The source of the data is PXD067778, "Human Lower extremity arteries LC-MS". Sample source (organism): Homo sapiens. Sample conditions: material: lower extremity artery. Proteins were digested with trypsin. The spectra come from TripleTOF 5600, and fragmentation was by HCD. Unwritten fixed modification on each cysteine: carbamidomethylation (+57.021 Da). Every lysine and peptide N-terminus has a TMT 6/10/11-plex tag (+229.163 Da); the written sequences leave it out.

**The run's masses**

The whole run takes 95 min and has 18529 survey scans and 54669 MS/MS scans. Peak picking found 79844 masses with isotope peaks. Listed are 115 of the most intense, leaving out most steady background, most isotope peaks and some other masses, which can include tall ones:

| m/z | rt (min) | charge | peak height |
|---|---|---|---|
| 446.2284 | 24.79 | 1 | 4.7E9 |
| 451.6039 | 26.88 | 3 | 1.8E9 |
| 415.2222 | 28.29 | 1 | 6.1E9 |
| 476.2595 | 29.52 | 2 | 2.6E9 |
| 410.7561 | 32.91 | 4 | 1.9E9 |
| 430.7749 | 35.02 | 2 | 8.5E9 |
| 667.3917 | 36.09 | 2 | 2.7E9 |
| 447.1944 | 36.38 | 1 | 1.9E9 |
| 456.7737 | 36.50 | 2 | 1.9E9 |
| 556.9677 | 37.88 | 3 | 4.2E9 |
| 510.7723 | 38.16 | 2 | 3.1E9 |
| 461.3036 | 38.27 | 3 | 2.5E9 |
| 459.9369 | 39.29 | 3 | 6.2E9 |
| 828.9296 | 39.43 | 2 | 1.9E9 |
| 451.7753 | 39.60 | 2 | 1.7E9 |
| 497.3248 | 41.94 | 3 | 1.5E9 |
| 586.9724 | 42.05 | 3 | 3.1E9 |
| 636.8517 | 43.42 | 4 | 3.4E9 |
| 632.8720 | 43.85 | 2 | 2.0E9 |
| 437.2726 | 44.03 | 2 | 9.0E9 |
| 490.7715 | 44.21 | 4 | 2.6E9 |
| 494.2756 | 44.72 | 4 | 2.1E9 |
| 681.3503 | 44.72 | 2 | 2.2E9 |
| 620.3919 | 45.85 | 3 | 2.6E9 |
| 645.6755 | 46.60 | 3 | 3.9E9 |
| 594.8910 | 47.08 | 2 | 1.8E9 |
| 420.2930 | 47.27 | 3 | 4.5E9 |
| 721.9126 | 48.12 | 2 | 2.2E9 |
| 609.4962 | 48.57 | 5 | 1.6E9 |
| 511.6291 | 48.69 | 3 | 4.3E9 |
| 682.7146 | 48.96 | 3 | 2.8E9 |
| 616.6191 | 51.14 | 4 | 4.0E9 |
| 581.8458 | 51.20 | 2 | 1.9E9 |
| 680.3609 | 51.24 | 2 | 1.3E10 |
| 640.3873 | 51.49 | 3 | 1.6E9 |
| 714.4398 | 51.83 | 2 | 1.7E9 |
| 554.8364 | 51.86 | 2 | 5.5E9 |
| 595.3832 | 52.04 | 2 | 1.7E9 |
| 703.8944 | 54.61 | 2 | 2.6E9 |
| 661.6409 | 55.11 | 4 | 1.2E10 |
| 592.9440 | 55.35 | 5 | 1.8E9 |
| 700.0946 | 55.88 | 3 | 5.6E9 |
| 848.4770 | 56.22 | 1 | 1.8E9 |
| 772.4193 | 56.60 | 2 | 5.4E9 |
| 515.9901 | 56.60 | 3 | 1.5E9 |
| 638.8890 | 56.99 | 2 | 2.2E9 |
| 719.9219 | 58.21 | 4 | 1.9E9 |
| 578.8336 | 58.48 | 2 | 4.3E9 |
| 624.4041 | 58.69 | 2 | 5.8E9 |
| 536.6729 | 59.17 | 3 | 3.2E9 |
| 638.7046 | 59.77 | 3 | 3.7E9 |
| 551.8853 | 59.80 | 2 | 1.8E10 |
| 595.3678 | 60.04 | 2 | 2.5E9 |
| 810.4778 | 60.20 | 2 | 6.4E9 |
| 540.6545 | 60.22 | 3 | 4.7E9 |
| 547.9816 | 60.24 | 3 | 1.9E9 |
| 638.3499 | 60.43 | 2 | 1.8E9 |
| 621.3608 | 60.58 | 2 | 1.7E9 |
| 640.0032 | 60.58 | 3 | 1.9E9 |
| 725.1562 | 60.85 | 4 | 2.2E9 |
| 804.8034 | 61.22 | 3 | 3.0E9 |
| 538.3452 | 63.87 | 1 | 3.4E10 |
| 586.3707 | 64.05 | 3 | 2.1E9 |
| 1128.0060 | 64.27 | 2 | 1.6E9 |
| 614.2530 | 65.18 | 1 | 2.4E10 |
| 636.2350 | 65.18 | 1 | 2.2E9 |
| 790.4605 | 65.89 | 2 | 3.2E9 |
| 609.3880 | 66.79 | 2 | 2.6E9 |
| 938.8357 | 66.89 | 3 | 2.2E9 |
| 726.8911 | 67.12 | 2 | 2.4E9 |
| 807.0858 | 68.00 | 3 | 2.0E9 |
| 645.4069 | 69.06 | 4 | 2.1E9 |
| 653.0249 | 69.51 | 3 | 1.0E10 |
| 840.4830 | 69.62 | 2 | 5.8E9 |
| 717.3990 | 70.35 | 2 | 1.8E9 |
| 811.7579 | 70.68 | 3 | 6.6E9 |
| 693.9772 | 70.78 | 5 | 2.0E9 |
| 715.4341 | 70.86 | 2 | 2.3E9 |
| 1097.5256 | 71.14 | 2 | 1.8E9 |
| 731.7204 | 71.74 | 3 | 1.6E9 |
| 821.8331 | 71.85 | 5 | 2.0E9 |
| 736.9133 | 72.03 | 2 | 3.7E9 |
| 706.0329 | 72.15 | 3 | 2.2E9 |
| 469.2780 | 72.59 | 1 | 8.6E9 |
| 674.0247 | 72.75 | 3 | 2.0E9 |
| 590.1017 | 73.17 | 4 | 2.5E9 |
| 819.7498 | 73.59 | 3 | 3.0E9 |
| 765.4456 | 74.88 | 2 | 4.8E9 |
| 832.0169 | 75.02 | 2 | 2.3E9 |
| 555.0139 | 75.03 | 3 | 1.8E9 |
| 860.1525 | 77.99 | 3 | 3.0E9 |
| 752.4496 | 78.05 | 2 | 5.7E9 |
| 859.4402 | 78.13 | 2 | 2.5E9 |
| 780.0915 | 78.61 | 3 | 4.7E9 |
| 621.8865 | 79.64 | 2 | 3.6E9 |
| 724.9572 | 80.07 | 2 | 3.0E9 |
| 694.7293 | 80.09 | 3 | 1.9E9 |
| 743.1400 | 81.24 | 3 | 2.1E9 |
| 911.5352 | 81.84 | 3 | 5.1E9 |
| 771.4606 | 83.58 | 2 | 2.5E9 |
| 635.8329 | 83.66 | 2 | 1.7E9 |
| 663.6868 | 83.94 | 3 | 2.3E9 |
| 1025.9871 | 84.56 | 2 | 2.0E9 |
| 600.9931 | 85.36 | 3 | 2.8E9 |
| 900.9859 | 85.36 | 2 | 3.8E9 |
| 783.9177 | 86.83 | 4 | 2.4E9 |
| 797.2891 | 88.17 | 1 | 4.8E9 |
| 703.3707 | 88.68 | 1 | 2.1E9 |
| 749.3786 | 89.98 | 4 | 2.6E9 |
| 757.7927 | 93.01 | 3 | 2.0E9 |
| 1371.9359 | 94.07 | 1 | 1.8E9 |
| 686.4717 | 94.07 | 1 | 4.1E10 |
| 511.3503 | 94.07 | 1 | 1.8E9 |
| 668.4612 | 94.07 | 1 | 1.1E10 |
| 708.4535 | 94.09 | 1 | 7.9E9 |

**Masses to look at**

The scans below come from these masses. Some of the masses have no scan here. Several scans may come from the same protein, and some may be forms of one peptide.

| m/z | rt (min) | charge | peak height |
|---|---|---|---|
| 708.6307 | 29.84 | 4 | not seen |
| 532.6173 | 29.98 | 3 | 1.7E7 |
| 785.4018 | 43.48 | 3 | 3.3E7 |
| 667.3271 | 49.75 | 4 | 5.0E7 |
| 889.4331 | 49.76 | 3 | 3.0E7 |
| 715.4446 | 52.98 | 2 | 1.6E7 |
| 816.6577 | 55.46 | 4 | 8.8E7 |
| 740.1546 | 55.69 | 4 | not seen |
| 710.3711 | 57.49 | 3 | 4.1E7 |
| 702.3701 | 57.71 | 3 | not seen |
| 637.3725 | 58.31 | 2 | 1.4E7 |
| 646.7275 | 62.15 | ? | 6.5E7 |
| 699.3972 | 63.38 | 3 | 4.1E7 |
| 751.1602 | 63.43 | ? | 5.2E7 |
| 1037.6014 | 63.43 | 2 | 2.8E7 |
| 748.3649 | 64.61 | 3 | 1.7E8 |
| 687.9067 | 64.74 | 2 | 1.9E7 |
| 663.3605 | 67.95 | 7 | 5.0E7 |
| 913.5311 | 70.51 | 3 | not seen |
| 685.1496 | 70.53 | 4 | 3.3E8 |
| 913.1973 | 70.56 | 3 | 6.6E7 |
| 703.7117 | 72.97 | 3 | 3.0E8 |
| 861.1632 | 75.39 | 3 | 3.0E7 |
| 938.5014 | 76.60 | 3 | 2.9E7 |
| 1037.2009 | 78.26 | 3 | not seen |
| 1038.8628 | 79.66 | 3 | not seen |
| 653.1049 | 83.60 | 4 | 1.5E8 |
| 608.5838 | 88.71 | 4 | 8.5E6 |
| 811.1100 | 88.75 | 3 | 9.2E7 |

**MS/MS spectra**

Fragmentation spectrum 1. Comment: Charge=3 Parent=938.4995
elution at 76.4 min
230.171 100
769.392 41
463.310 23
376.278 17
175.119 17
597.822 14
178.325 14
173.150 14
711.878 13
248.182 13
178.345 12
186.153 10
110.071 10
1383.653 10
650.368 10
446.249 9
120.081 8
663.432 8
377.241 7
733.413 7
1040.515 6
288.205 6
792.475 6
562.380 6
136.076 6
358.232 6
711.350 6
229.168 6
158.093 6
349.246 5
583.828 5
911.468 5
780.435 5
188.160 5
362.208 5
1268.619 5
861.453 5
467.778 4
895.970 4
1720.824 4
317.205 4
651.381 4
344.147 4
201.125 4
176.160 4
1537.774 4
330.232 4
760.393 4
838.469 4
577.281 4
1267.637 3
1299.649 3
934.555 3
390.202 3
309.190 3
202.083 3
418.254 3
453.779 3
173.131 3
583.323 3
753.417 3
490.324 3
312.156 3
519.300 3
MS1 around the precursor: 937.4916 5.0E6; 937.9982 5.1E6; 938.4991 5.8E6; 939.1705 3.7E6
Annotated peaks: {"376.278": "y1 +K", "463.310": "y2 +S", "562.380": "y3 +V", "663.432": "y4 +T", "792.475": "y5 +E", "317.205": "b1 +S", "446.249": "b2 +E", "934.555": "b4 +MK", "467.778": "b4^2", "597.822": "b6^2 +ME", "711.878": "b8^2 +ID", "1537.774": "b9 +D", "769.392": "b9^2", "861.453": "b11^2 +LA", "760.393": "b9-H2O^2", "895.970": "b12-H2O^2", "418.254": "a2", "344.147": "internal IDD", "230.171": "tag ion"}
Top hit: SEMKMEIDDLASNVETVSK
Match confidence: secure

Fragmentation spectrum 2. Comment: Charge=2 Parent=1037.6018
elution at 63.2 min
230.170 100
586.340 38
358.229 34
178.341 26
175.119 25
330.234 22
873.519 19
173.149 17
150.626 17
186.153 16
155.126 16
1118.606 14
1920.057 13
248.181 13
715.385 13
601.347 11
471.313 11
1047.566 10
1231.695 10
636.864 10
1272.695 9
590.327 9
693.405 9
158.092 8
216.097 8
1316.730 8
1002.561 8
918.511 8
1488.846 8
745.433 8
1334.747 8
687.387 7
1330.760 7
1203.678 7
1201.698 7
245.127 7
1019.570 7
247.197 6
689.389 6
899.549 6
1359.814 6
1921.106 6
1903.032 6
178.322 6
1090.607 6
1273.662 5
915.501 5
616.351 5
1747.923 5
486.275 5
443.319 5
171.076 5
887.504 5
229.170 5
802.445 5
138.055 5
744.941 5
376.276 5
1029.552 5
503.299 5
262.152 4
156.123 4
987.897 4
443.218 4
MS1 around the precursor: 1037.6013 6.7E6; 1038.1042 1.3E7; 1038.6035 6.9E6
Annotated peaks: {"175.119": "y1 +R", "262.152": "y2 +S", "503.299": "y4 +QL", "590.327": "y5 +S", "689.389": "y6 +V", "873.519": "y8 +AL", "1002.561": "y9 +E", "1359.814": "y10 +K", "1488.846": "y11 +E", "744.941": "y11^2", "802.445": "y12^2 +D", "358.229": "b1 +Q", "471.313": "b2 +L", "586.340": "b3 +D", "715.385": "b4 +E", "1201.698": "b6 +KE", "636.864": "b7^2 +A", "693.405": "b8^2 +L", "158.092": "y1-NH3", "245.127": "y2-NH3", "486.275": "y4-NH3", "330.234": "a1", "443.319": "a2", "687.387": "a4", "616.351": "internal EKE", "230.170": "tag ion"}
Top hit: QLDEKEALVSQLSR
Match confidence: secure

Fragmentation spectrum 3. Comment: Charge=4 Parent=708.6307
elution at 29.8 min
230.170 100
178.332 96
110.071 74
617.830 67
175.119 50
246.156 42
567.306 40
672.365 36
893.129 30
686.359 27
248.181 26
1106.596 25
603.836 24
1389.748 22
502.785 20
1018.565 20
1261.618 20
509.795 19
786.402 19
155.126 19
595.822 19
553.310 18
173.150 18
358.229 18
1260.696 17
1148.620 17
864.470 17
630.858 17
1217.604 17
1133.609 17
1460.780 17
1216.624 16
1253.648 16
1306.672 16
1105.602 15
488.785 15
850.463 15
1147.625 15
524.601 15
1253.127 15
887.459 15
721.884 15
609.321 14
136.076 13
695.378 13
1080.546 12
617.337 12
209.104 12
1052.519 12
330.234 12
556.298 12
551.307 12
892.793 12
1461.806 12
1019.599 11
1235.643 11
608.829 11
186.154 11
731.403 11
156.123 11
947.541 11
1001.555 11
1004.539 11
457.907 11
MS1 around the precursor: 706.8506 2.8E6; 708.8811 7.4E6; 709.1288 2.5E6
Annotated peaks: {"175.119": "y1 +R", "246.156": "y2 +A", "947.541": "y6", "1018.565": "y7 +A", "509.795": "y7^2", "1147.625": "y8 +E", "1260.696": "y9 +L", "630.858": "y9^2", "1389.748": "y10 +E", "695.378": "y10^2", "1460.780": "y11 +A", "358.229": "b1 +Q", "502.785": "b4^2 +KCE", "1133.609": "b5 +E", "567.306": "b5^2", "617.830": "b6^2 +T", "686.359": "b7^2 +H", "457.907": "b7^3", "721.884": "b8^2 +A", "786.402": "b9^2 +E", "524.601": "b9^3", "1001.555": "y7-NH3", "1216.624": "b6-H2O", "1217.604": "b6-NH3", "608.829": "b6-H2O^2", "609.321": "b6-NH3^2", "330.234": "a1", "1105.602": "a5", "209.104": "internal HA", "110.071": "imm. H", "230.170": "tag ion", "1148.620": "y8 13C"}
Top hit: QKCEETHAELEASQKEAR
Match confidence: secure

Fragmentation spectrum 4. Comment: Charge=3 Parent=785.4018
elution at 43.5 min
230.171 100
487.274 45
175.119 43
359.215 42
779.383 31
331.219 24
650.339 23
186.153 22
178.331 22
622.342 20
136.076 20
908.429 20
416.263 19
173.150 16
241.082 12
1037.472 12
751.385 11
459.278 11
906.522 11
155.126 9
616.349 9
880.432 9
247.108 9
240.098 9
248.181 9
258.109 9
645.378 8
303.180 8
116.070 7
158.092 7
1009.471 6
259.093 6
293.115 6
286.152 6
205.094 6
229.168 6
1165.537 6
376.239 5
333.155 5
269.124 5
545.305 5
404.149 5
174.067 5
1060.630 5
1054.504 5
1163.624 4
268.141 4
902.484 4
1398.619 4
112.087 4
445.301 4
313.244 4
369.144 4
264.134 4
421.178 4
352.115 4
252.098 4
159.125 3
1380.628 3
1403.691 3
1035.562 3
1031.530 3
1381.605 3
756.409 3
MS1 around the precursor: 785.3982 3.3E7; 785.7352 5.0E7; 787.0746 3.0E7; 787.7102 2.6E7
Annotated peaks: {"175.119": "y1 +R", "303.180": "y2 +Q", "416.263": "y3 +L", "545.305": "y4 +E", "616.349": "y5 +A", "1060.630": "y7 +SK", "359.215": "b1 +E", "487.274": "b2 +Q", "650.339": "b3 +Y", "779.383": "b4 +E", "908.429": "b5 +E", "1037.472": "b6 +E", "1165.537": "b7 +Q", "1381.605": "b9 +ES", "158.092": "y1-NH3", "286.152": "y2-NH3", "331.219": "a1", "459.278": "a2", "622.342": "a3", "751.385": "a4", "880.432": "a5", "1009.471": "a6", "240.098": "internal EQ-H2O", "241.082": "internal EE-H2O", "258.109": "internal EQ", "259.093": "internal EE", "293.115": "internal YE", "445.301": "internal SK", "645.378": "internal ESKA", "112.087": "imm. R-NH3", "136.076": "imm. Y", "230.171": "tag ion"}
Top hit: EQYEEEQESKAELQR
Match confidence: secure

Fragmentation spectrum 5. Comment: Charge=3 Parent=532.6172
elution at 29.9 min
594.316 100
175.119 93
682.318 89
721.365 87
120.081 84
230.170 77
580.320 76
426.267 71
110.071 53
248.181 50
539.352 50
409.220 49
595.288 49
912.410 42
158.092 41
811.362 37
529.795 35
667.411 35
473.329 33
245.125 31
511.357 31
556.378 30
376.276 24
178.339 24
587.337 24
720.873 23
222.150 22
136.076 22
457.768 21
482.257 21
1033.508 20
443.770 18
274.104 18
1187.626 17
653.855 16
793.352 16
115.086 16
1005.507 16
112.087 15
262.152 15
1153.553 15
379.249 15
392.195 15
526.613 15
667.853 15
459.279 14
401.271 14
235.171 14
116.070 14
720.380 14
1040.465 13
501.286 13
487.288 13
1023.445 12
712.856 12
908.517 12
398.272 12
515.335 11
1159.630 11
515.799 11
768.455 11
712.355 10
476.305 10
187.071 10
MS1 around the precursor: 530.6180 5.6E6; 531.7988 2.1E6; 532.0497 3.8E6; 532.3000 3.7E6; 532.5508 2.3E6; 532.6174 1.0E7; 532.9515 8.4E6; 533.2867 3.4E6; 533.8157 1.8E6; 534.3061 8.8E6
Annotated peaks: {"175.119": "y1 +R", "262.152": "y2 +S", "409.220": "y3 +F", "595.288": "y5 +GE", "682.318": "y6 +S", "811.362": "y7 +E", "912.410": "y8 +T", "1040.465": "y9 +Q", "1153.553": "y10 +L", "222.150": "b2^2 +GR", "556.378": "b3 +L", "457.768": "b6^2 +QTE", "501.286": "b7^2 +S", "529.795": "b8^2 +G", "1187.626": "b9 +E", "594.316": "b9^2", "667.853": "b10^2 +F", "158.092": "y1-NH3", "245.125": "y2-NH3", "392.195": "y3-NH3", "793.352": "y7-H2O", "1023.445": "y9-NH3", "426.267": "b2-NH3", "539.352": "b3-NH3", "667.411": "b4-NH3", "768.455": "b5-NH3", "1159.630": "a9", "526.613": "parent-H2O^3", "187.071": "internal GE", "274.104": "internal ESG", "112.087": "imm. R-NH3", "120.081": "imm. F", "230.170": "tag ion"}
Top hit: GRLQTESGEFSR
Match confidence: secure

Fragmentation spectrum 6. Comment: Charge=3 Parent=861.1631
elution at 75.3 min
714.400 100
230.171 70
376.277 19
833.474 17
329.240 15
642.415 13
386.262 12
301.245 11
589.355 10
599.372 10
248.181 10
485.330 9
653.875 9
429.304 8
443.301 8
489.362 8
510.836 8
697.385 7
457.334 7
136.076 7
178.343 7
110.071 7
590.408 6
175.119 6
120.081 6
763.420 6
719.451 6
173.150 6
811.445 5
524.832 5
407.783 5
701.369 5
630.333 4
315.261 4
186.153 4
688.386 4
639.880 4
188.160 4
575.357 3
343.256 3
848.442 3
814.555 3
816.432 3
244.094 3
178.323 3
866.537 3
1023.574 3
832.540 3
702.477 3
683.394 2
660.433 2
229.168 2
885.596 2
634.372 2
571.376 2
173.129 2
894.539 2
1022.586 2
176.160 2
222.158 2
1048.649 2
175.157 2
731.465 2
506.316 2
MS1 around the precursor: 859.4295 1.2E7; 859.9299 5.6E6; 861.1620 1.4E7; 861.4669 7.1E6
Annotated peaks: {"376.277": "y1 +K", "489.362": "y2 +L", "590.408": "y3 +T", "719.451": "y4 +E", "832.540": "y5 +L", "343.256": "b1 +I", "814.555": "b3 +KN", "407.783": "b3^2", "885.596": "b4 +A", "443.301": "b4^2", "1048.649": "b5 +Y", "524.832": "b5^2", "589.355": "b6^2 +E", "653.875": "b7^2 +E", "697.385": "b8^2 +S", "811.445": "b10^2 +LD", "688.386": "b8-H2O^2", "315.261": "a1", "136.076": "imm. Y", "230.171": "tag ion"}
Top hit: IKNAYEESLDQLETLK
Match confidence: secure

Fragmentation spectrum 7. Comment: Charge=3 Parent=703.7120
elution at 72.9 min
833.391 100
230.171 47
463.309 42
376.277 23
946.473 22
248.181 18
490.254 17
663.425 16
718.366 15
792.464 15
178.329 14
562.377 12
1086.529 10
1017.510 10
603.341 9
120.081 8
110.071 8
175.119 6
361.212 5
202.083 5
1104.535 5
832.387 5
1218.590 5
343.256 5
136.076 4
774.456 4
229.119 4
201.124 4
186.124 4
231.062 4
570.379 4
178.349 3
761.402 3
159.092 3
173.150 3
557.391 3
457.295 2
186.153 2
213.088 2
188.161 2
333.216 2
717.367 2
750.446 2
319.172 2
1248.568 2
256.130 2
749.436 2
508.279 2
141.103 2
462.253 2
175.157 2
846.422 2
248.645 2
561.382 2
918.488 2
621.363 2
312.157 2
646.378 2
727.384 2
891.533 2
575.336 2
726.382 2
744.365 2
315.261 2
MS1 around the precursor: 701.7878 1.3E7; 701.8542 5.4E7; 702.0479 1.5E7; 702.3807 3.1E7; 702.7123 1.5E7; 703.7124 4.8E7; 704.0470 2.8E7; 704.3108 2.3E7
Compared with scan 1, this peptide measures about 704.36 Da lighter. The peaks in common include that scan's y1, y2, y3, y4 and y5.
Annotated peaks: {"376.277": "y1 +K", "463.309": "y2 +S", "562.377": "y3 +V", "663.425": "y4 +T", "792.464": "y5 +E", "891.533": "y6 +V", "361.212": "b1 +M", "490.254": "b2 +E", "603.341": "b3 +I", "718.366": "b4 +D", "833.391": "b5 +D", "946.473": "b6 +L", "1017.510": "b7 +A", "1218.590": "b9 +SN", "774.456": "y5-H2O", "1086.529": "b8-H2O", "333.216": "a1", "918.488": "a6", "201.124": "internal TV", "202.083": "internal SN", "229.119": "internal ID", "231.062": "internal DD", "230.171": "tag ion"}
Top hit: MEIDDLASNVETVSK
Match confidence: secure

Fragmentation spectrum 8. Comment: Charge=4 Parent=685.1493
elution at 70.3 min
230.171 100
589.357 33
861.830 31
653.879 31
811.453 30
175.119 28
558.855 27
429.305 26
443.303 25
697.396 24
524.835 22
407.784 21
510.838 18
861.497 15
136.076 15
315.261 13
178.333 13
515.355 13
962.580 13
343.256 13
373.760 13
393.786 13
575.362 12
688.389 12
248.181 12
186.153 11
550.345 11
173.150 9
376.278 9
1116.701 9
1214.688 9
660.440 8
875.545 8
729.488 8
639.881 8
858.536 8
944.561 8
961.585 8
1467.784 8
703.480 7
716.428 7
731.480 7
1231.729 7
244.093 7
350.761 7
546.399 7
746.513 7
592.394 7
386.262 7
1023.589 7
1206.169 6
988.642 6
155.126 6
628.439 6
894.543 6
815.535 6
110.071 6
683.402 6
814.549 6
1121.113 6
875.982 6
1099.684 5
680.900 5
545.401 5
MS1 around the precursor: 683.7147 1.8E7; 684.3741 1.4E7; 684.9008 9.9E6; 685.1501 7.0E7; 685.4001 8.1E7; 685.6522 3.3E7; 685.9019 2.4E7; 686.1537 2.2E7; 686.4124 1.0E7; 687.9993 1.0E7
Against scan 6, the neutral mass is about 156.10 Da heavier. Shared peaks include scan 6's b1, b3^2, b4^2, b5^2, b6^2, b7^2, b8^2 and b10^2. Shifted by that mass: scan 6's y3 to 746.513 (y4 here), y5 to 988.642 (y6 here).
Annotated peaks: {"175.119": "y1 +R", "746.513": "y4 +TLK", "373.760": "y4^2", "988.642": "y6 +LE", "1116.701": "y7 +Q", "558.855": "y7^2", "1231.729": "y8 +D", "716.428": "y10^2 +SL", "343.256": "b1 +I", "350.761": "b2^2 +K", "407.784": "b3^2 +N", "443.303": "b4^2 +A", "524.835": "b5^2 +Y", "589.357": "b6^2 +E", "653.879": "b7^2 +E", "697.396": "b8^2 +S", "811.453": "b10^2 +LD", "515.355": "y2-NH3", "628.439": "y3-NH3", "729.488": "y4-NH3", "858.536": "y5-NH3", "1099.684": "y7-NH3", "550.345": "y7-NH3^2", "688.389": "b8-H2O^2", "315.261": "a1", "680.900": "parent-NH3^4", "244.093": "internal DQ", "136.076": "imm. Y", "230.171": "tag ion"}
Top hit: IKNAYEESLDQLETLKR
Match confidence: secure

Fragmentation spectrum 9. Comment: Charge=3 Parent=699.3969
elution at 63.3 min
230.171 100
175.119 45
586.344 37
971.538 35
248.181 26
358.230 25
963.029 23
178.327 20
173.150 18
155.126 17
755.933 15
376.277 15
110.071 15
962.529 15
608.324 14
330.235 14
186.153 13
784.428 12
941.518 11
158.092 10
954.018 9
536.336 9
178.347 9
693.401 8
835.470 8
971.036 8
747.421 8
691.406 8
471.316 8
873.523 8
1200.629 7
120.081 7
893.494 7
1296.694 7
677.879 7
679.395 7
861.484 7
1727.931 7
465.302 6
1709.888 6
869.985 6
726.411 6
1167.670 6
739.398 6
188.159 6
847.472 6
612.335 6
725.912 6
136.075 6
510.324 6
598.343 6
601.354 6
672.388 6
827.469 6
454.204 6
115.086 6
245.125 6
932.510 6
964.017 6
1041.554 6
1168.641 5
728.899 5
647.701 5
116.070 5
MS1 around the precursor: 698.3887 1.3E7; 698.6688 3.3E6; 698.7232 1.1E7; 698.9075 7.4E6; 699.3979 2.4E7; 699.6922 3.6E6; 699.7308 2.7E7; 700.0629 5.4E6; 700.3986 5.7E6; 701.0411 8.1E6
Relative to scan 2, the neutral mass is about 21.98 Da heavier. Shared peaks include scan 2's b1, b2, b3, y1 and y8. Moved by the same mass, divided by the ion's charge: scan 2's y11^2 to 755.933.
Annotated peaks: {"175.119": "y1 +R", "873.523": "y8", "691.406": "y10^2 +KE[Cation:Na]", "755.933": "y11^2 +E", "869.985": "y13^2 +LD", "358.230": "b1 +Q", "471.316": "b2 +L", "586.344": "b3 +D", "612.335": "b6^2 +EKE[Cation:Na]", "861.484": "b11^2", "158.092": "y1-NH3", "245.125": "y2-NH3", "747.421": "y11-NH3^2", "330.235": "a1", "693.401": "parent-H2O^3", "230.171": "tag ion"}
Top hit: QLDEKEALVSQLSR plus a sodium ion in place of a proton (+21.982 Da), site not determined
Match confidence: probable

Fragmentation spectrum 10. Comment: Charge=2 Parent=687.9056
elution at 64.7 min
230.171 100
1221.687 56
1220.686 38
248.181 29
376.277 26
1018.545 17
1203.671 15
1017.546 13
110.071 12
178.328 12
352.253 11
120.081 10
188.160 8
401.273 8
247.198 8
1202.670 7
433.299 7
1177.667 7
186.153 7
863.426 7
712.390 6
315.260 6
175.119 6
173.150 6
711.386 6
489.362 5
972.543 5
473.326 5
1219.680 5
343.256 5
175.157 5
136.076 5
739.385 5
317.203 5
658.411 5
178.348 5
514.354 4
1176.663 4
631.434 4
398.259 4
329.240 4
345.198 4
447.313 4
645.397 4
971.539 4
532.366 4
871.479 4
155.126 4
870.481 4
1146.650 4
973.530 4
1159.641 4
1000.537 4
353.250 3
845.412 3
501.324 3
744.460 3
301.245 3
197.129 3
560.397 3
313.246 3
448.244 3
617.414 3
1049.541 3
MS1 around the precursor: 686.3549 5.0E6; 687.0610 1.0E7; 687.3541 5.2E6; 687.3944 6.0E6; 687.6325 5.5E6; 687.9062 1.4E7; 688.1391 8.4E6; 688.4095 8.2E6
Annotated peaks: no ion series assigned
Top hit: unidentified

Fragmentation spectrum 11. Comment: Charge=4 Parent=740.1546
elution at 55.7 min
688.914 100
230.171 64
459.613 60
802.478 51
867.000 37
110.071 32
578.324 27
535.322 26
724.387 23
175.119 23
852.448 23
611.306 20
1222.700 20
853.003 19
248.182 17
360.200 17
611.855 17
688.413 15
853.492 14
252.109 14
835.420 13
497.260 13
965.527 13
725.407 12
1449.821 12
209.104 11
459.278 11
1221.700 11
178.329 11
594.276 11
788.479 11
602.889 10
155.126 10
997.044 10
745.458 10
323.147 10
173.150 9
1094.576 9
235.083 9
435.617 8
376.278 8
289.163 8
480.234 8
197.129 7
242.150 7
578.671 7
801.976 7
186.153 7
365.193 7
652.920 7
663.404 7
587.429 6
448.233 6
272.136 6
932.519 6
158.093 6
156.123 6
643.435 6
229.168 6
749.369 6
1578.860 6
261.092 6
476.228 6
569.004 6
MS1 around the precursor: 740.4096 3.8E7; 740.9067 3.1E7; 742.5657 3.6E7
Annotated peaks: {"175.119": "y1 +R", "289.163": "y2 +N", "360.200": "y3 +A", "497.260": "y4 +H", "611.306": "y5 +N", "724.387": "y6 +L", "852.448": "y7 +Q", "965.527": "y8 +I", "1094.576": "y9 +E", "587.429": "b1 +K", "602.889": "b4^2 +KME", "688.914": "b6^2 +GD", "459.613": "b6^3", "745.458": "b7^2 +L", "802.478": "b8^2 +N", "535.322": "b8^3", "867.000": "b9^2 +E", "932.519": "b10^2 +M", "997.044": "b11^2 +E", "158.093": "y1-NH3", "272.136": "y2-NH3", "480.234": "y4-NH3", "594.276": "y5-NH3", "835.420": "y7-NH3", "209.104": "internal HA", "242.150": "internal IQ", "252.109": "internal NH", "261.092": "internal ME", "323.147": "internal NHA", "365.193": "internal LNH", "110.071": "imm. H", "230.171": "tag ion"}
Top hit: KKMEGDLNEMEIQLNHANR
Match confidence: secure

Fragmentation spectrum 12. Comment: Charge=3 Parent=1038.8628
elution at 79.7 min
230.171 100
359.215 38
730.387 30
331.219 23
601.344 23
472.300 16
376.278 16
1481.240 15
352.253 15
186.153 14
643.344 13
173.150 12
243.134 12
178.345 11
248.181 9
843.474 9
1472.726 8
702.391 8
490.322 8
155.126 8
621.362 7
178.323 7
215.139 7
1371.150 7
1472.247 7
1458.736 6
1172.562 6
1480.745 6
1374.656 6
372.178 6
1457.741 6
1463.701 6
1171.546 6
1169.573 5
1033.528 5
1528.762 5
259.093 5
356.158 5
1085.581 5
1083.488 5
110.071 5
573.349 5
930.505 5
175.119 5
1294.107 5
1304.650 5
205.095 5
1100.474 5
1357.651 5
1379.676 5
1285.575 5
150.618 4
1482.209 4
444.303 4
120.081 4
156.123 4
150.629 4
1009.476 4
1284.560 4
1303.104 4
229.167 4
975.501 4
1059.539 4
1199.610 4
Annotated peaks: {"376.278": "y1 +K", "490.322": "y2 +N", "621.362": "y3 +M", "1457.741": "y12", "1528.762": "y13 +A", "359.215": "b1 +E", "472.300": "b2 +L", "601.344": "b3 +E", "730.387": "b4 +E", "843.474": "b5 +I", "930.505": "b6 +S", "1059.539": "b7 +E", "331.219": "a1", "444.303": "a2", "573.349": "a3", "702.391": "a4", "372.178": "internal LEE", "230.171": "tag ion", "1458.736": "y12 13C"}
Top hit: ELEEISERLEEAGGATSAQIEMNK with a sodium ion in place of a proton (+21.982 Da) (unlocalised)
Match confidence: probable

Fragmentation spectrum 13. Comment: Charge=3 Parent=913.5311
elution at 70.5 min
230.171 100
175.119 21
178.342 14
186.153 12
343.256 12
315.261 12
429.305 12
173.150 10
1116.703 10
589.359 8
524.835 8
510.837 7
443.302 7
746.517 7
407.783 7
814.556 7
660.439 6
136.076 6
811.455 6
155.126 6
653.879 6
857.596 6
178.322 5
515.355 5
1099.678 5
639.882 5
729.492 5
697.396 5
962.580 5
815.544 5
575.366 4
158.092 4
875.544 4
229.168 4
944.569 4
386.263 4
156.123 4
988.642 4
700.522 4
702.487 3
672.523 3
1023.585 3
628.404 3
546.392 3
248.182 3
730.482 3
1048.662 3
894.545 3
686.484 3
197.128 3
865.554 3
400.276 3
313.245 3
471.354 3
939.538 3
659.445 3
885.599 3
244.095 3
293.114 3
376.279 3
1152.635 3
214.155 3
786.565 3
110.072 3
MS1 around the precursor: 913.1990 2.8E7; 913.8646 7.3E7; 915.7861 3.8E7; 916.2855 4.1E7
Annotated peaks: {"175.119": "y1 +R", "746.517": "y4 +TLK", "988.642": "y6 +LE", "1116.703": "y7 +Q", "343.256": "b1 +I", "700.522": "b2 +K", "814.556": "b3 +N", "407.783": "b3^2", "885.599": "b4 +A", "443.302": "b4^2", "1048.662": "b5 +Y", "524.835": "b5^2", "589.359": "b6^2 +E", "653.879": "b7^2 +E", "697.396": "b8^2 +S", "811.455": "b10^2 +LD", "158.092": "y1-NH3", "515.355": "y2-NH3", "729.492": "y4-NH3", "1099.678": "y7-NH3", "315.261": "a1", "672.523": "a2", "786.565": "a3", "136.076": "imm. Y", "230.171": "tag ion"}
Top hit: IKNAYEESLDQLETLKR isolated at M+1
Match confidence: secure

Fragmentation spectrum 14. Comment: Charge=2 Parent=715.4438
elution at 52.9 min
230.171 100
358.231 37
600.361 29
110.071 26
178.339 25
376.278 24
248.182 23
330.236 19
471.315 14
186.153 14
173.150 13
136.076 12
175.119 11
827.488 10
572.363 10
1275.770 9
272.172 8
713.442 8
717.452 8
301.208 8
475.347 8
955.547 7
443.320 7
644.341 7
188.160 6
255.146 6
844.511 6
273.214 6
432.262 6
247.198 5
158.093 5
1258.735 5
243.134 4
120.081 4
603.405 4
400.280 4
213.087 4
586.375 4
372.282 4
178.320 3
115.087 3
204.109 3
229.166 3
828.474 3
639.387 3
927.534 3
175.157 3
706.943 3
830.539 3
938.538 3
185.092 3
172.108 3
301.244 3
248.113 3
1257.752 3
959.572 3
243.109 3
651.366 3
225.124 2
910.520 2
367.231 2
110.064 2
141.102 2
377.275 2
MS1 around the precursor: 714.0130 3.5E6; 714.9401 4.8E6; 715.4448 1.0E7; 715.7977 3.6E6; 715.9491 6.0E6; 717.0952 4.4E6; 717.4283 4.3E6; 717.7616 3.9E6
Annotated peaks: {"376.278": "y1 +K", "475.347": "y2 +V", "603.405": "y3 +Q", "717.452": "y4 +N", "830.539": "y5 +L", "959.572": "y6 +E", "358.231": "b1 +Q", "471.315": "b2 +L", "600.361": "b3 +E", "713.442": "b4 +L", "827.488": "b5 +N", "955.547": "b6 +Q", "586.375": "y3-NH3", "330.236": "a1", "443.320": "a2", "572.363": "a3", "230.171": "tag ion"}
Top hit: QLELNQVK
Match confidence: secure

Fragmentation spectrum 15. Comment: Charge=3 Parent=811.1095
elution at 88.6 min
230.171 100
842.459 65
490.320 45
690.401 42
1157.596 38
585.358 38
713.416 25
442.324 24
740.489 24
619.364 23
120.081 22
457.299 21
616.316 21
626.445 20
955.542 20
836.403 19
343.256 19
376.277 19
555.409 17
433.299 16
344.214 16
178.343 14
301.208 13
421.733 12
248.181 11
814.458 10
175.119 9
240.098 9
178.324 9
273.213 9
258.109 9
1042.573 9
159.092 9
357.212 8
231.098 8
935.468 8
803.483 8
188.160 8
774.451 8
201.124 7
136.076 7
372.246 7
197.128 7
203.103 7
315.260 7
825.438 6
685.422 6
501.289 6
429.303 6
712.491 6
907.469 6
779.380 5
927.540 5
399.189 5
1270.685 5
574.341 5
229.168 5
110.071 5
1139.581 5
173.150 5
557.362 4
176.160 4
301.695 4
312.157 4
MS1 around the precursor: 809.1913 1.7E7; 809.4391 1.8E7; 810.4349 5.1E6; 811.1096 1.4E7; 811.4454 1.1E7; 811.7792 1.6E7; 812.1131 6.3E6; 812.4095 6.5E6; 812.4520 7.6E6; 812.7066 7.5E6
Annotated peaks: {"376.277": "y1 +K", "433.299": "y2 +G", "490.320": "y3 +G", "619.364": "y4 +E", "690.401": "y5 +A", "803.483": "y6 +I", "344.214": "b1 +N", "457.299": "b2 +L", "585.358": "b3 +Q", "713.416": "b4 +Q", "842.459": "b5 +E", "955.542": "b6 +I", "1042.573": "b7 +S", "1157.596": "b8 +D", "1270.685": "b9 +L", "825.438": "b5-NH3", "429.303": "a2", "557.362": "a3", "685.422": "a4", "201.124": "internal IS", "203.103": "internal TE-CO", "231.098": "internal TE", "240.098": "internal QE-H2O", "258.109": "internal QE", "230.171": "tag ion"}
Top hit: NLQQEISDLTEQIAEGGK
Match confidence: secure

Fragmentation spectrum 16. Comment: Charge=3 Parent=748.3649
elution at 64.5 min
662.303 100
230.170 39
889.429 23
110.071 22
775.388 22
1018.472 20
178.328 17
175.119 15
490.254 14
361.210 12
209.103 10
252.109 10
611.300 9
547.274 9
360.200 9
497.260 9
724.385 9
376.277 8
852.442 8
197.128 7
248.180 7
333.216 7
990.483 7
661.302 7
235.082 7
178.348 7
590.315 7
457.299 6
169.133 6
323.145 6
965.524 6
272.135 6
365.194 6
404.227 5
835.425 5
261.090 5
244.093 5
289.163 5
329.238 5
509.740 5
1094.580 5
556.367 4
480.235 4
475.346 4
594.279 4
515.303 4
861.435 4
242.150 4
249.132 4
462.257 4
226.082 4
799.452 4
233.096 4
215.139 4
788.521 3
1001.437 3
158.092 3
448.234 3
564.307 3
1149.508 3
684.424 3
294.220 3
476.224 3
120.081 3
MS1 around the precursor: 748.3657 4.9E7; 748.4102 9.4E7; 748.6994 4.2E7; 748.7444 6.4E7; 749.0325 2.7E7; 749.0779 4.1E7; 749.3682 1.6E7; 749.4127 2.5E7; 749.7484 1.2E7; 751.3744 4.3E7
Relative to scan 11, the neutral mass is about 714.52 Da lighter. The peaks in common include scan 11's y2, y3, y4, y5, y6, y7, y8 and y9.
Annotated peaks: {"175.119": "y1 +R", "289.163": "y2 +N", "360.200": "y3 +A", "497.260": "y4 +H", "249.132": "y4^2", "611.300": "y5 +N", "724.385": "y6 +L", "852.442": "y7 +Q", "965.524": "y8 +I", "1094.580": "y9 +E", "361.210": "b1 +M", "490.254": "b2 +E", "547.274": "b3 +G", "662.303": "b4 +D", "775.388": "b5 +L", "889.429": "b6 +N", "1018.472": "b7 +E", "1149.508": "b8 +M", "158.092": "y1-NH3", "272.135": "y2-NH3", "480.235": "y4-NH3", "594.279": "y5-NH3", "835.425": "y7-NH3", "1001.437": "b7-NH3", "333.216": "a1", "462.257": "a2", "861.435": "a6", "990.483": "a7", "209.103": "internal HA", "226.082": "internal NE-H2O", "233.096": "internal EM-CO", "242.150": "internal IQ", "244.093": "internal NE", "252.109": "internal NH", "261.090": "internal EM", "323.145": "internal NHA", "365.194": "internal LNH", "110.071": "imm. H", "230.170": "tag ion"}
Top hit: MEGDLNEMEIQLNHANR
Match confidence: secure

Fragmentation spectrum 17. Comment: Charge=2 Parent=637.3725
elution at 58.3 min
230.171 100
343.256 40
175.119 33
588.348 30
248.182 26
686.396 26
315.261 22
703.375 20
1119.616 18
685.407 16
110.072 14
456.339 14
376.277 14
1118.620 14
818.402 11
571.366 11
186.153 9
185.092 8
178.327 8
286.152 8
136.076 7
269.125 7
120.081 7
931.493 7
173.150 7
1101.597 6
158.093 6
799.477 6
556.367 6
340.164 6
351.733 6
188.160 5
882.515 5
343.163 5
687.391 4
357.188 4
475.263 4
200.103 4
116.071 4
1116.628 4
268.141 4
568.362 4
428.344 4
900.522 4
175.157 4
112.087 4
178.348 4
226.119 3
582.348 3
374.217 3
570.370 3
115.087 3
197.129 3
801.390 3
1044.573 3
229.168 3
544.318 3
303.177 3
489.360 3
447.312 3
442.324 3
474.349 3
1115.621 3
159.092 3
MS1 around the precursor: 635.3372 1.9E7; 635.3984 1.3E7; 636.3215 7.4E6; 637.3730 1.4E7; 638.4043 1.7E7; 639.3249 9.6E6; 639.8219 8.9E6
Annotated peaks: {"175.119": "y1 +R", "303.177": "y2 +Q", "374.217": "y3 +A", "475.263": "y4 +T", "588.348": "y5 +L", "703.375": "y6 +D", "818.402": "y7 +N[Deamidated]", "931.493": "y8 +I", "343.256": "b1 +L", "456.339": "b2 +I", "571.366": "b3 +N[Deamidated]", "686.396": "b4 +D", "799.477": "b5 +L", "900.522": "b6 +T", "158.093": "y1-NH3", "286.152": "y2-NH3", "357.188": "y3-NH3", "882.515": "b6-H2O", "315.261": "a1", "428.344": "a2", "200.103": "internal AQ", "112.087": "imm. R-NH3", "230.171": "tag ion"}
Top hit: LIN[Deamidated]DLTAQR
Match confidence: secure

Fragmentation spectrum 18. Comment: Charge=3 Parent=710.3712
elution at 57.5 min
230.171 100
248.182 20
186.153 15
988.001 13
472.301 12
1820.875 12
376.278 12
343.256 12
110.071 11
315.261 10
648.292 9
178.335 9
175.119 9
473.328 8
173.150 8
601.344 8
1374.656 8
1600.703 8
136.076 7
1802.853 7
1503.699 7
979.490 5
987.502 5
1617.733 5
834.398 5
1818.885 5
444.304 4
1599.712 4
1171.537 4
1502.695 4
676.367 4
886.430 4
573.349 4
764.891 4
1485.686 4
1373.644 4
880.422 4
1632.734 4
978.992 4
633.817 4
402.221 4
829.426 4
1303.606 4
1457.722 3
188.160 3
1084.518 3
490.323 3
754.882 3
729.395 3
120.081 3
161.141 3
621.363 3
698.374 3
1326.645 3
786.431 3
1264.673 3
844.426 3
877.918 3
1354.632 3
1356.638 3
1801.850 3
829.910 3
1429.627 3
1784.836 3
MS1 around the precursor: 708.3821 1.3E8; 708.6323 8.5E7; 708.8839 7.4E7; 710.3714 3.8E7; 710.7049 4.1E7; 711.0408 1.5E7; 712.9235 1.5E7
Relative to scan 12, this peptide measures about 985.47 Da lighter. The peaks in common include that scan's y1, y2, y3 and y12.
Annotated peaks: {"376.278": "y1 +K", "490.323": "y2 +N", "621.363": "y3 +M", "1457.722": "y12", "764.891": "y13^2 +A", "343.256": "b1 +L", "472.301": "b2 +E", "601.344": "b3 +E", "729.395": "b5 +AG", "786.431": "b6 +G", "315.261": "a1", "444.304": "a2", "573.349": "a3", "230.171": "tag ion"}
Top hit: LEEAGGATSAQIEMNK plus a sodium ion in place of a proton (+21.982 Da), site not determined
Match confidence: probable

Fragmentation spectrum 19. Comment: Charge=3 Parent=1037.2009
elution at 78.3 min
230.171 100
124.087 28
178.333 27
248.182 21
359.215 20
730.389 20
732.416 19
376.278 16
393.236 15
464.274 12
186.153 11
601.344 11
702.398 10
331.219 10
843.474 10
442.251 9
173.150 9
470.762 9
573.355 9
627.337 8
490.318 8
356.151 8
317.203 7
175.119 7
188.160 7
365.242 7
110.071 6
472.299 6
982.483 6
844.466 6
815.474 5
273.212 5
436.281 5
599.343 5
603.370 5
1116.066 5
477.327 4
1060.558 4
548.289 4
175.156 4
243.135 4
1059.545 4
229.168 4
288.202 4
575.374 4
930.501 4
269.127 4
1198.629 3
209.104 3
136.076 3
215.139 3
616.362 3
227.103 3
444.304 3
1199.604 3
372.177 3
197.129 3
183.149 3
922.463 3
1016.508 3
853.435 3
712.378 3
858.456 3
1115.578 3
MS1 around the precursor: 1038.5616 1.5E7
Annotated peaks: {"376.278": "y1 +K", "490.318": "y2 +N", "359.215": "b1 +E", "472.299": "b2 +L", "601.344": "b3 +E", "730.389": "b4 +E", "843.474": "b5 +I", "930.501": "b6 +S", "1059.545": "b7 +E", "702.398": "y4-CH4SO", "1060.558": "y7-H2O", "712.378": "b4-H2O", "1198.629": "b8-NH3", "331.219": "a1", "444.304": "a2", "573.355": "a3", "815.474": "a5", "372.177": "internal LEE", "230.171": "tag ion"}
Top hit: ELEEISERLEEAGGATSAQIEM[Oxidation]NK isolated at M+1
Match confidence: probable

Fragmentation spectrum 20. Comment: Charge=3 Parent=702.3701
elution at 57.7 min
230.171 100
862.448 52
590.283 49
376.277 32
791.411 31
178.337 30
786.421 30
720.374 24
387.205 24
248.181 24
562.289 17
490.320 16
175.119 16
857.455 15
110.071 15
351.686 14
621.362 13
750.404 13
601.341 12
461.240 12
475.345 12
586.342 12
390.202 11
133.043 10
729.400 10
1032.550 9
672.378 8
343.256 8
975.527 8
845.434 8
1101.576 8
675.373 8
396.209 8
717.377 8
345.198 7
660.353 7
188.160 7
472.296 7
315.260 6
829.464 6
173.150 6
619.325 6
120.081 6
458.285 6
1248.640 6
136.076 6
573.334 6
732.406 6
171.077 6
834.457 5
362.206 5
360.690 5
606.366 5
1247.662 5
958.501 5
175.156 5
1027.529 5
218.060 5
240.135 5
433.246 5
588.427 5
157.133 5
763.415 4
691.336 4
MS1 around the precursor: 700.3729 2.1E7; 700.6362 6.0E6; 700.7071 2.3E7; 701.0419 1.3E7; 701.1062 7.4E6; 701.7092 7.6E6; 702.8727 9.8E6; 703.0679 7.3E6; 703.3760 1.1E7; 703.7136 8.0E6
Against scan 18, the neutral mass is about 24.00 Da lighter. Recurring here: that scan's b1, b2, b3, b5, b6, y1 and y2.
Annotated peaks: {"376.277": "y1 +K", "490.320": "y2 +N", "1248.640": "y9", "660.353": "y10^2 +A", "717.377": "y12^2 +GG", "343.256": "b1 +L", "472.296": "b2 +E", "601.341": "b3 +E", "672.378": "b4 +A", "729.400": "b5 +G", "786.421": "b6 +G", "857.455": "b7 +A", "958.501": "b8 +T", "1027.529": "b9 +S[Dehydrated]", "862.448": "y5-NH3", "315.260": "a1", "829.464": "a7", "230.171": "tag ion"}
Top hit: LEEAGGATS[Dehydrated]AQIEM[Oxidation]NK
Match confidence: uncertain
Could also be: LEEAGGATSAQIE[Dehydrated]M[Oxidation]NK, outside chance; LEEAGGAT[Dehydrated]SAQIEM[Oxidation]NK, outside chance
The peaks do not settle the modification site.

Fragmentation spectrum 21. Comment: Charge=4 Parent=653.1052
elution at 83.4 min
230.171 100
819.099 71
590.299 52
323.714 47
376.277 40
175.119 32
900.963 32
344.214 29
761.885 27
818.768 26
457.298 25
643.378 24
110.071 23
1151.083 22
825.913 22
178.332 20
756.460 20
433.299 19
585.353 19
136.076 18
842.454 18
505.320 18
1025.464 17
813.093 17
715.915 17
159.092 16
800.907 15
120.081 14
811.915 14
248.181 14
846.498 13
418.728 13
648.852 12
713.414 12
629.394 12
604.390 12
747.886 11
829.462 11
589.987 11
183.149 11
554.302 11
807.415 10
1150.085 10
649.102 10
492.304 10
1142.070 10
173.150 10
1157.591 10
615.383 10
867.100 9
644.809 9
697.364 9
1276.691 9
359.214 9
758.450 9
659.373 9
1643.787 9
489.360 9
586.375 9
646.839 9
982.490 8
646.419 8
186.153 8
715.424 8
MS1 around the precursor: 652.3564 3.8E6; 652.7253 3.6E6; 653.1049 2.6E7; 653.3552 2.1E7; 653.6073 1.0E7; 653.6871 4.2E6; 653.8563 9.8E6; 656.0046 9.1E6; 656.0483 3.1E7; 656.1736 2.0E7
Against scan 15, this peptide measures about 178.09 Da heavier. Recurring here: scan 15's b1, b2, b3, b4 and b5.
Annotated peaks: {"175.119": "y1 +R", "646.419": "y4 +GGK", "323.714": "y4^2", "846.498": "y6 +AE", "659.373": "y10^2", "715.915": "y11^2 +L", "589.987": "y14^3 +ISD[Cation:Na]", "344.214": "b1 +N", "457.298": "b2 +L", "585.353": "b3 +Q", "713.414": "b4 +Q", "842.454": "b5 +E", "629.394": "y4-NH3", "758.450": "y5-NH3", "829.462": "y6-NH3", "648.852": "parent-NH3^4", "230.171": "tag ion", "649.102": "parent-NH3^4 13C"}
Top hit: NLQQEISDLTEQIAEGGKR with a sodium ion in place of a proton (+21.982 Da) (unlocalised)
Match confidence: probable

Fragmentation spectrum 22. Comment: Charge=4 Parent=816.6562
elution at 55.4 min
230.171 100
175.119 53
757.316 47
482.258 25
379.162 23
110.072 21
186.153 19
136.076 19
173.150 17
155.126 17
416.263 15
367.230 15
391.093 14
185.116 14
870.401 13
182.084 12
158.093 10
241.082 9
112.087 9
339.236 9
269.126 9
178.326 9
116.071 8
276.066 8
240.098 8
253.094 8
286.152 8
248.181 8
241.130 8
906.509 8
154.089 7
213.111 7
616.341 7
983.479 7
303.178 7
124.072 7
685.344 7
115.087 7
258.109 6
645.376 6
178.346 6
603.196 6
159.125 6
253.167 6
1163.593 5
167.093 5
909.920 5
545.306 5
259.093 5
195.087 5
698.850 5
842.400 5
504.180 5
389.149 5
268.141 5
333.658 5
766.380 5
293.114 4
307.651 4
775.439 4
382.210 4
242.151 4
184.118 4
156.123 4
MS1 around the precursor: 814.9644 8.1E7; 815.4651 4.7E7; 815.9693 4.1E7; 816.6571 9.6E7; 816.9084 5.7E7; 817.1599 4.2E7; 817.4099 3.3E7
Relative to scan 4, the neutral mass is about 909.41 Da heavier. Shared peaks include that scan's y1, y2, y3, y4 and y5.
Annotated peaks: {"175.119": "y1 +R", "303.178": "y2 +Q", "416.263": "y3 +L", "545.306": "y4 +E", "616.341": "y5 +A", "367.230": "b1 +H", "184.118": "b1^2", "482.258": "b2 +D", "757.316": "b4 +CD", "379.162": "b4^2", "870.401": "b5 +L", "983.479": "b6 +L", "698.850": "b9^2 +REQ", "158.093": "y1-NH3", "286.152": "y2-NH3", "339.236": "a1", "842.400": "a5", "240.098": "internal EQ-H2O", "241.082": "internal EE-H2O", "242.151": "internal LQ", "258.109": "internal EQ", "259.093": "internal EE", "276.066": "internal DC", "293.114": "internal YE", "389.149": "internal CDL", "391.093": "internal DCD", "504.180": "internal DCDL", "645.376": "internal ESKA", "110.072": "imm. H", "112.087": "imm. R-NH3", "136.076": "imm. Y", "230.171": "tag ion"}
Top hit: HDCDLLREQYEEEQESKAELQR
Match confidence: secure

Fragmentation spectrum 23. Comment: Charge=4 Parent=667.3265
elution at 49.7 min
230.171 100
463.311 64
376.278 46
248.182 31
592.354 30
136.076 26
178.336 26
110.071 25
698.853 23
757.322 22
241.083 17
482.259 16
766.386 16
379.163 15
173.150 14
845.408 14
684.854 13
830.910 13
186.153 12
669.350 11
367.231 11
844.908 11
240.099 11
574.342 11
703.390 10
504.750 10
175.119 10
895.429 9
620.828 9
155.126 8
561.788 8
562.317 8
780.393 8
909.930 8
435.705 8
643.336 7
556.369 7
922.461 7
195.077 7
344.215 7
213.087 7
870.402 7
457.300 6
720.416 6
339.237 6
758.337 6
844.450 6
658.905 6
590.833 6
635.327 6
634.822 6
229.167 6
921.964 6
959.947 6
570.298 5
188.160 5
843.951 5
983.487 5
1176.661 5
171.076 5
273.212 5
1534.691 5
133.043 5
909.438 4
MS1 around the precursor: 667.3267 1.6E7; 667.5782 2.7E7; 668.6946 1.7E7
Against scan 22, the neutral mass is about 597.32 Da lighter. The peaks in common include scan 22's b1, b2, b4, b4^2, b5, b6 and b9^2.
Annotated peaks: {"376.278": "y1 +K", "463.311": "y2 +S", "592.354": "y3 +E", "720.416": "y4 +Q", "367.231": "b1 +H", "482.259": "b2 +D", "757.322": "b4 +CD", "379.163": "b4^2", "870.402": "b5 +L", "435.705": "b5^2", "983.487": "b6 +L", "570.298": "b7^2 +R", "634.822": "b8^2 +E", "698.853": "b9^2 +Q", "780.393": "b10^2 +Y", "844.908": "b11^2 +E", "909.438": "b12^2 +E", "574.342": "y3-H2O", "703.390": "y4-NH3", "561.788": "b7-NH3^2", "339.237": "a1", "110.071": "imm. H", "133.043": "imm. C(cam)", "136.076": "imm. Y", "230.171": "tag ion", "635.327": "b8^2 13C", "845.408": "b11^2 13C"}
Top hit: HDCDLLREQYEEEQESK
Match confidence: secure

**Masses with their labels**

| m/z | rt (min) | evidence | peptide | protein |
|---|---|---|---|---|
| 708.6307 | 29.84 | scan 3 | QKCEETHAELEASQKEAR | MYH2 |
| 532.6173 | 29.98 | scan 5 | GRLQTESGEFSR | MYH2 |
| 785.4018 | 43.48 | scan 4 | EQYEEEQESKAELQR | MYH2 |
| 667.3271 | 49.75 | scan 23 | HDCDLLREQYEEEQESK | MYH2 |
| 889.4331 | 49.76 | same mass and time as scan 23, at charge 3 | HDCDLLREQYEEEQESK | MYH2 |
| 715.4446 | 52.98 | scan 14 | QLELNQVK | MYH2 (or a close relative) |
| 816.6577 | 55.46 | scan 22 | HDCDLLREQYEEEQESKAELQR | MYH2 |
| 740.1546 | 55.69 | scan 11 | KKMEGDLNEMEIQLNHANR | MYH2 (or a close relative) |
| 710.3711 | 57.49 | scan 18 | LEEAGGATSAQIEMNK + a sodium ion in place of a proton (+21.982 Da) (site open) | MYH2 (or a close relative) |
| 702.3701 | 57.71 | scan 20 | LEEAGGATS[Dehydrated]AQIEM[Oxidation]NK (site uncertain) | MYH2 (or a close relative) |
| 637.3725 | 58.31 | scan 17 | LIN[Deamidated]DLTAQR | MYH2 (or a close relative) |
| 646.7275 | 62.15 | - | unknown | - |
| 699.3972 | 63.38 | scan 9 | QLDEKEALVSQLSR, carrying a sodium ion in place of a proton (+21.982 Da) at an undetermined site | MYH2 |
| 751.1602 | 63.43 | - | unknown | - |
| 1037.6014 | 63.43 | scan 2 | QLDEKEALVSQLSR | MYH2 |
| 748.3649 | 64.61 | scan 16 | MEGDLNEMEIQLNHANR | MYH2 (or a close relative) |
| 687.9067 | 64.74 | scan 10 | unknown | - |
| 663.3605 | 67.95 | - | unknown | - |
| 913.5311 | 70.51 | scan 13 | IKNAYEESLDQLETLKR isolated at M+1 | MYH2 (or a close relative) |
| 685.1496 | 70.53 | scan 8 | IKNAYEESLDQLETLKR | MYH2 (or a close relative) |
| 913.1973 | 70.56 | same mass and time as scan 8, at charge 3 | IKNAYEESLDQLETLKR | MYH2 (or a close relative) |
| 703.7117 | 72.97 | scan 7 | MEIDDLASNVETVSK | MYH2 |
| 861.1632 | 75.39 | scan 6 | IKNAYEESLDQLETLK | MYH2 (or a close relative) |
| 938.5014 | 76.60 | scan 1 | SEMKMEIDDLASNVETVSK | MYH2 |
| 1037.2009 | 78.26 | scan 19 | ELEEISERLEEAGGATSAQIEM[Oxidation]NK isolated at M+1 | MYH2 (or a close relative) |
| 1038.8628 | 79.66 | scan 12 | ELEEISERLEEAGGATSAQIEMNK with a sodium ion in place of a proton (+21.982 Da); the site is not settled | MYH2 (or a close relative) |
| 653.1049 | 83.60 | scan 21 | NLQQEISDLTEQIAEGGKR and a sodium ion in place of a proton (+21.982 Da), position not fixed by the fragments | MYH2 (or a close relative) |
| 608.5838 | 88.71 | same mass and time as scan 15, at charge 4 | NLQQEISDLTEQIAEGGK | MYH2 (or a close relative) |
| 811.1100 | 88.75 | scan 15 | NLQQEISDLTEQIAEGGK | MYH2 (or a close relative) |

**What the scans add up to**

- Scans 1, 2, 3, 4, 5, 6, 7, 8, 9, 11, 12, 13, 14, 15, 16, 17, 18, 19, 20, 21, 22 and 23: 18 peptides of Myosin-2 (MYH2, Q9UKX2). These scans cover residues 1148-1171, 1228-1246, 1275-1309, 1344-1365, 1464-1481, 1490-1506, 1510-1528, 1568-1575 and 1622-1640 of its 1941 residues. 10 of the peptides could also come from a close relative.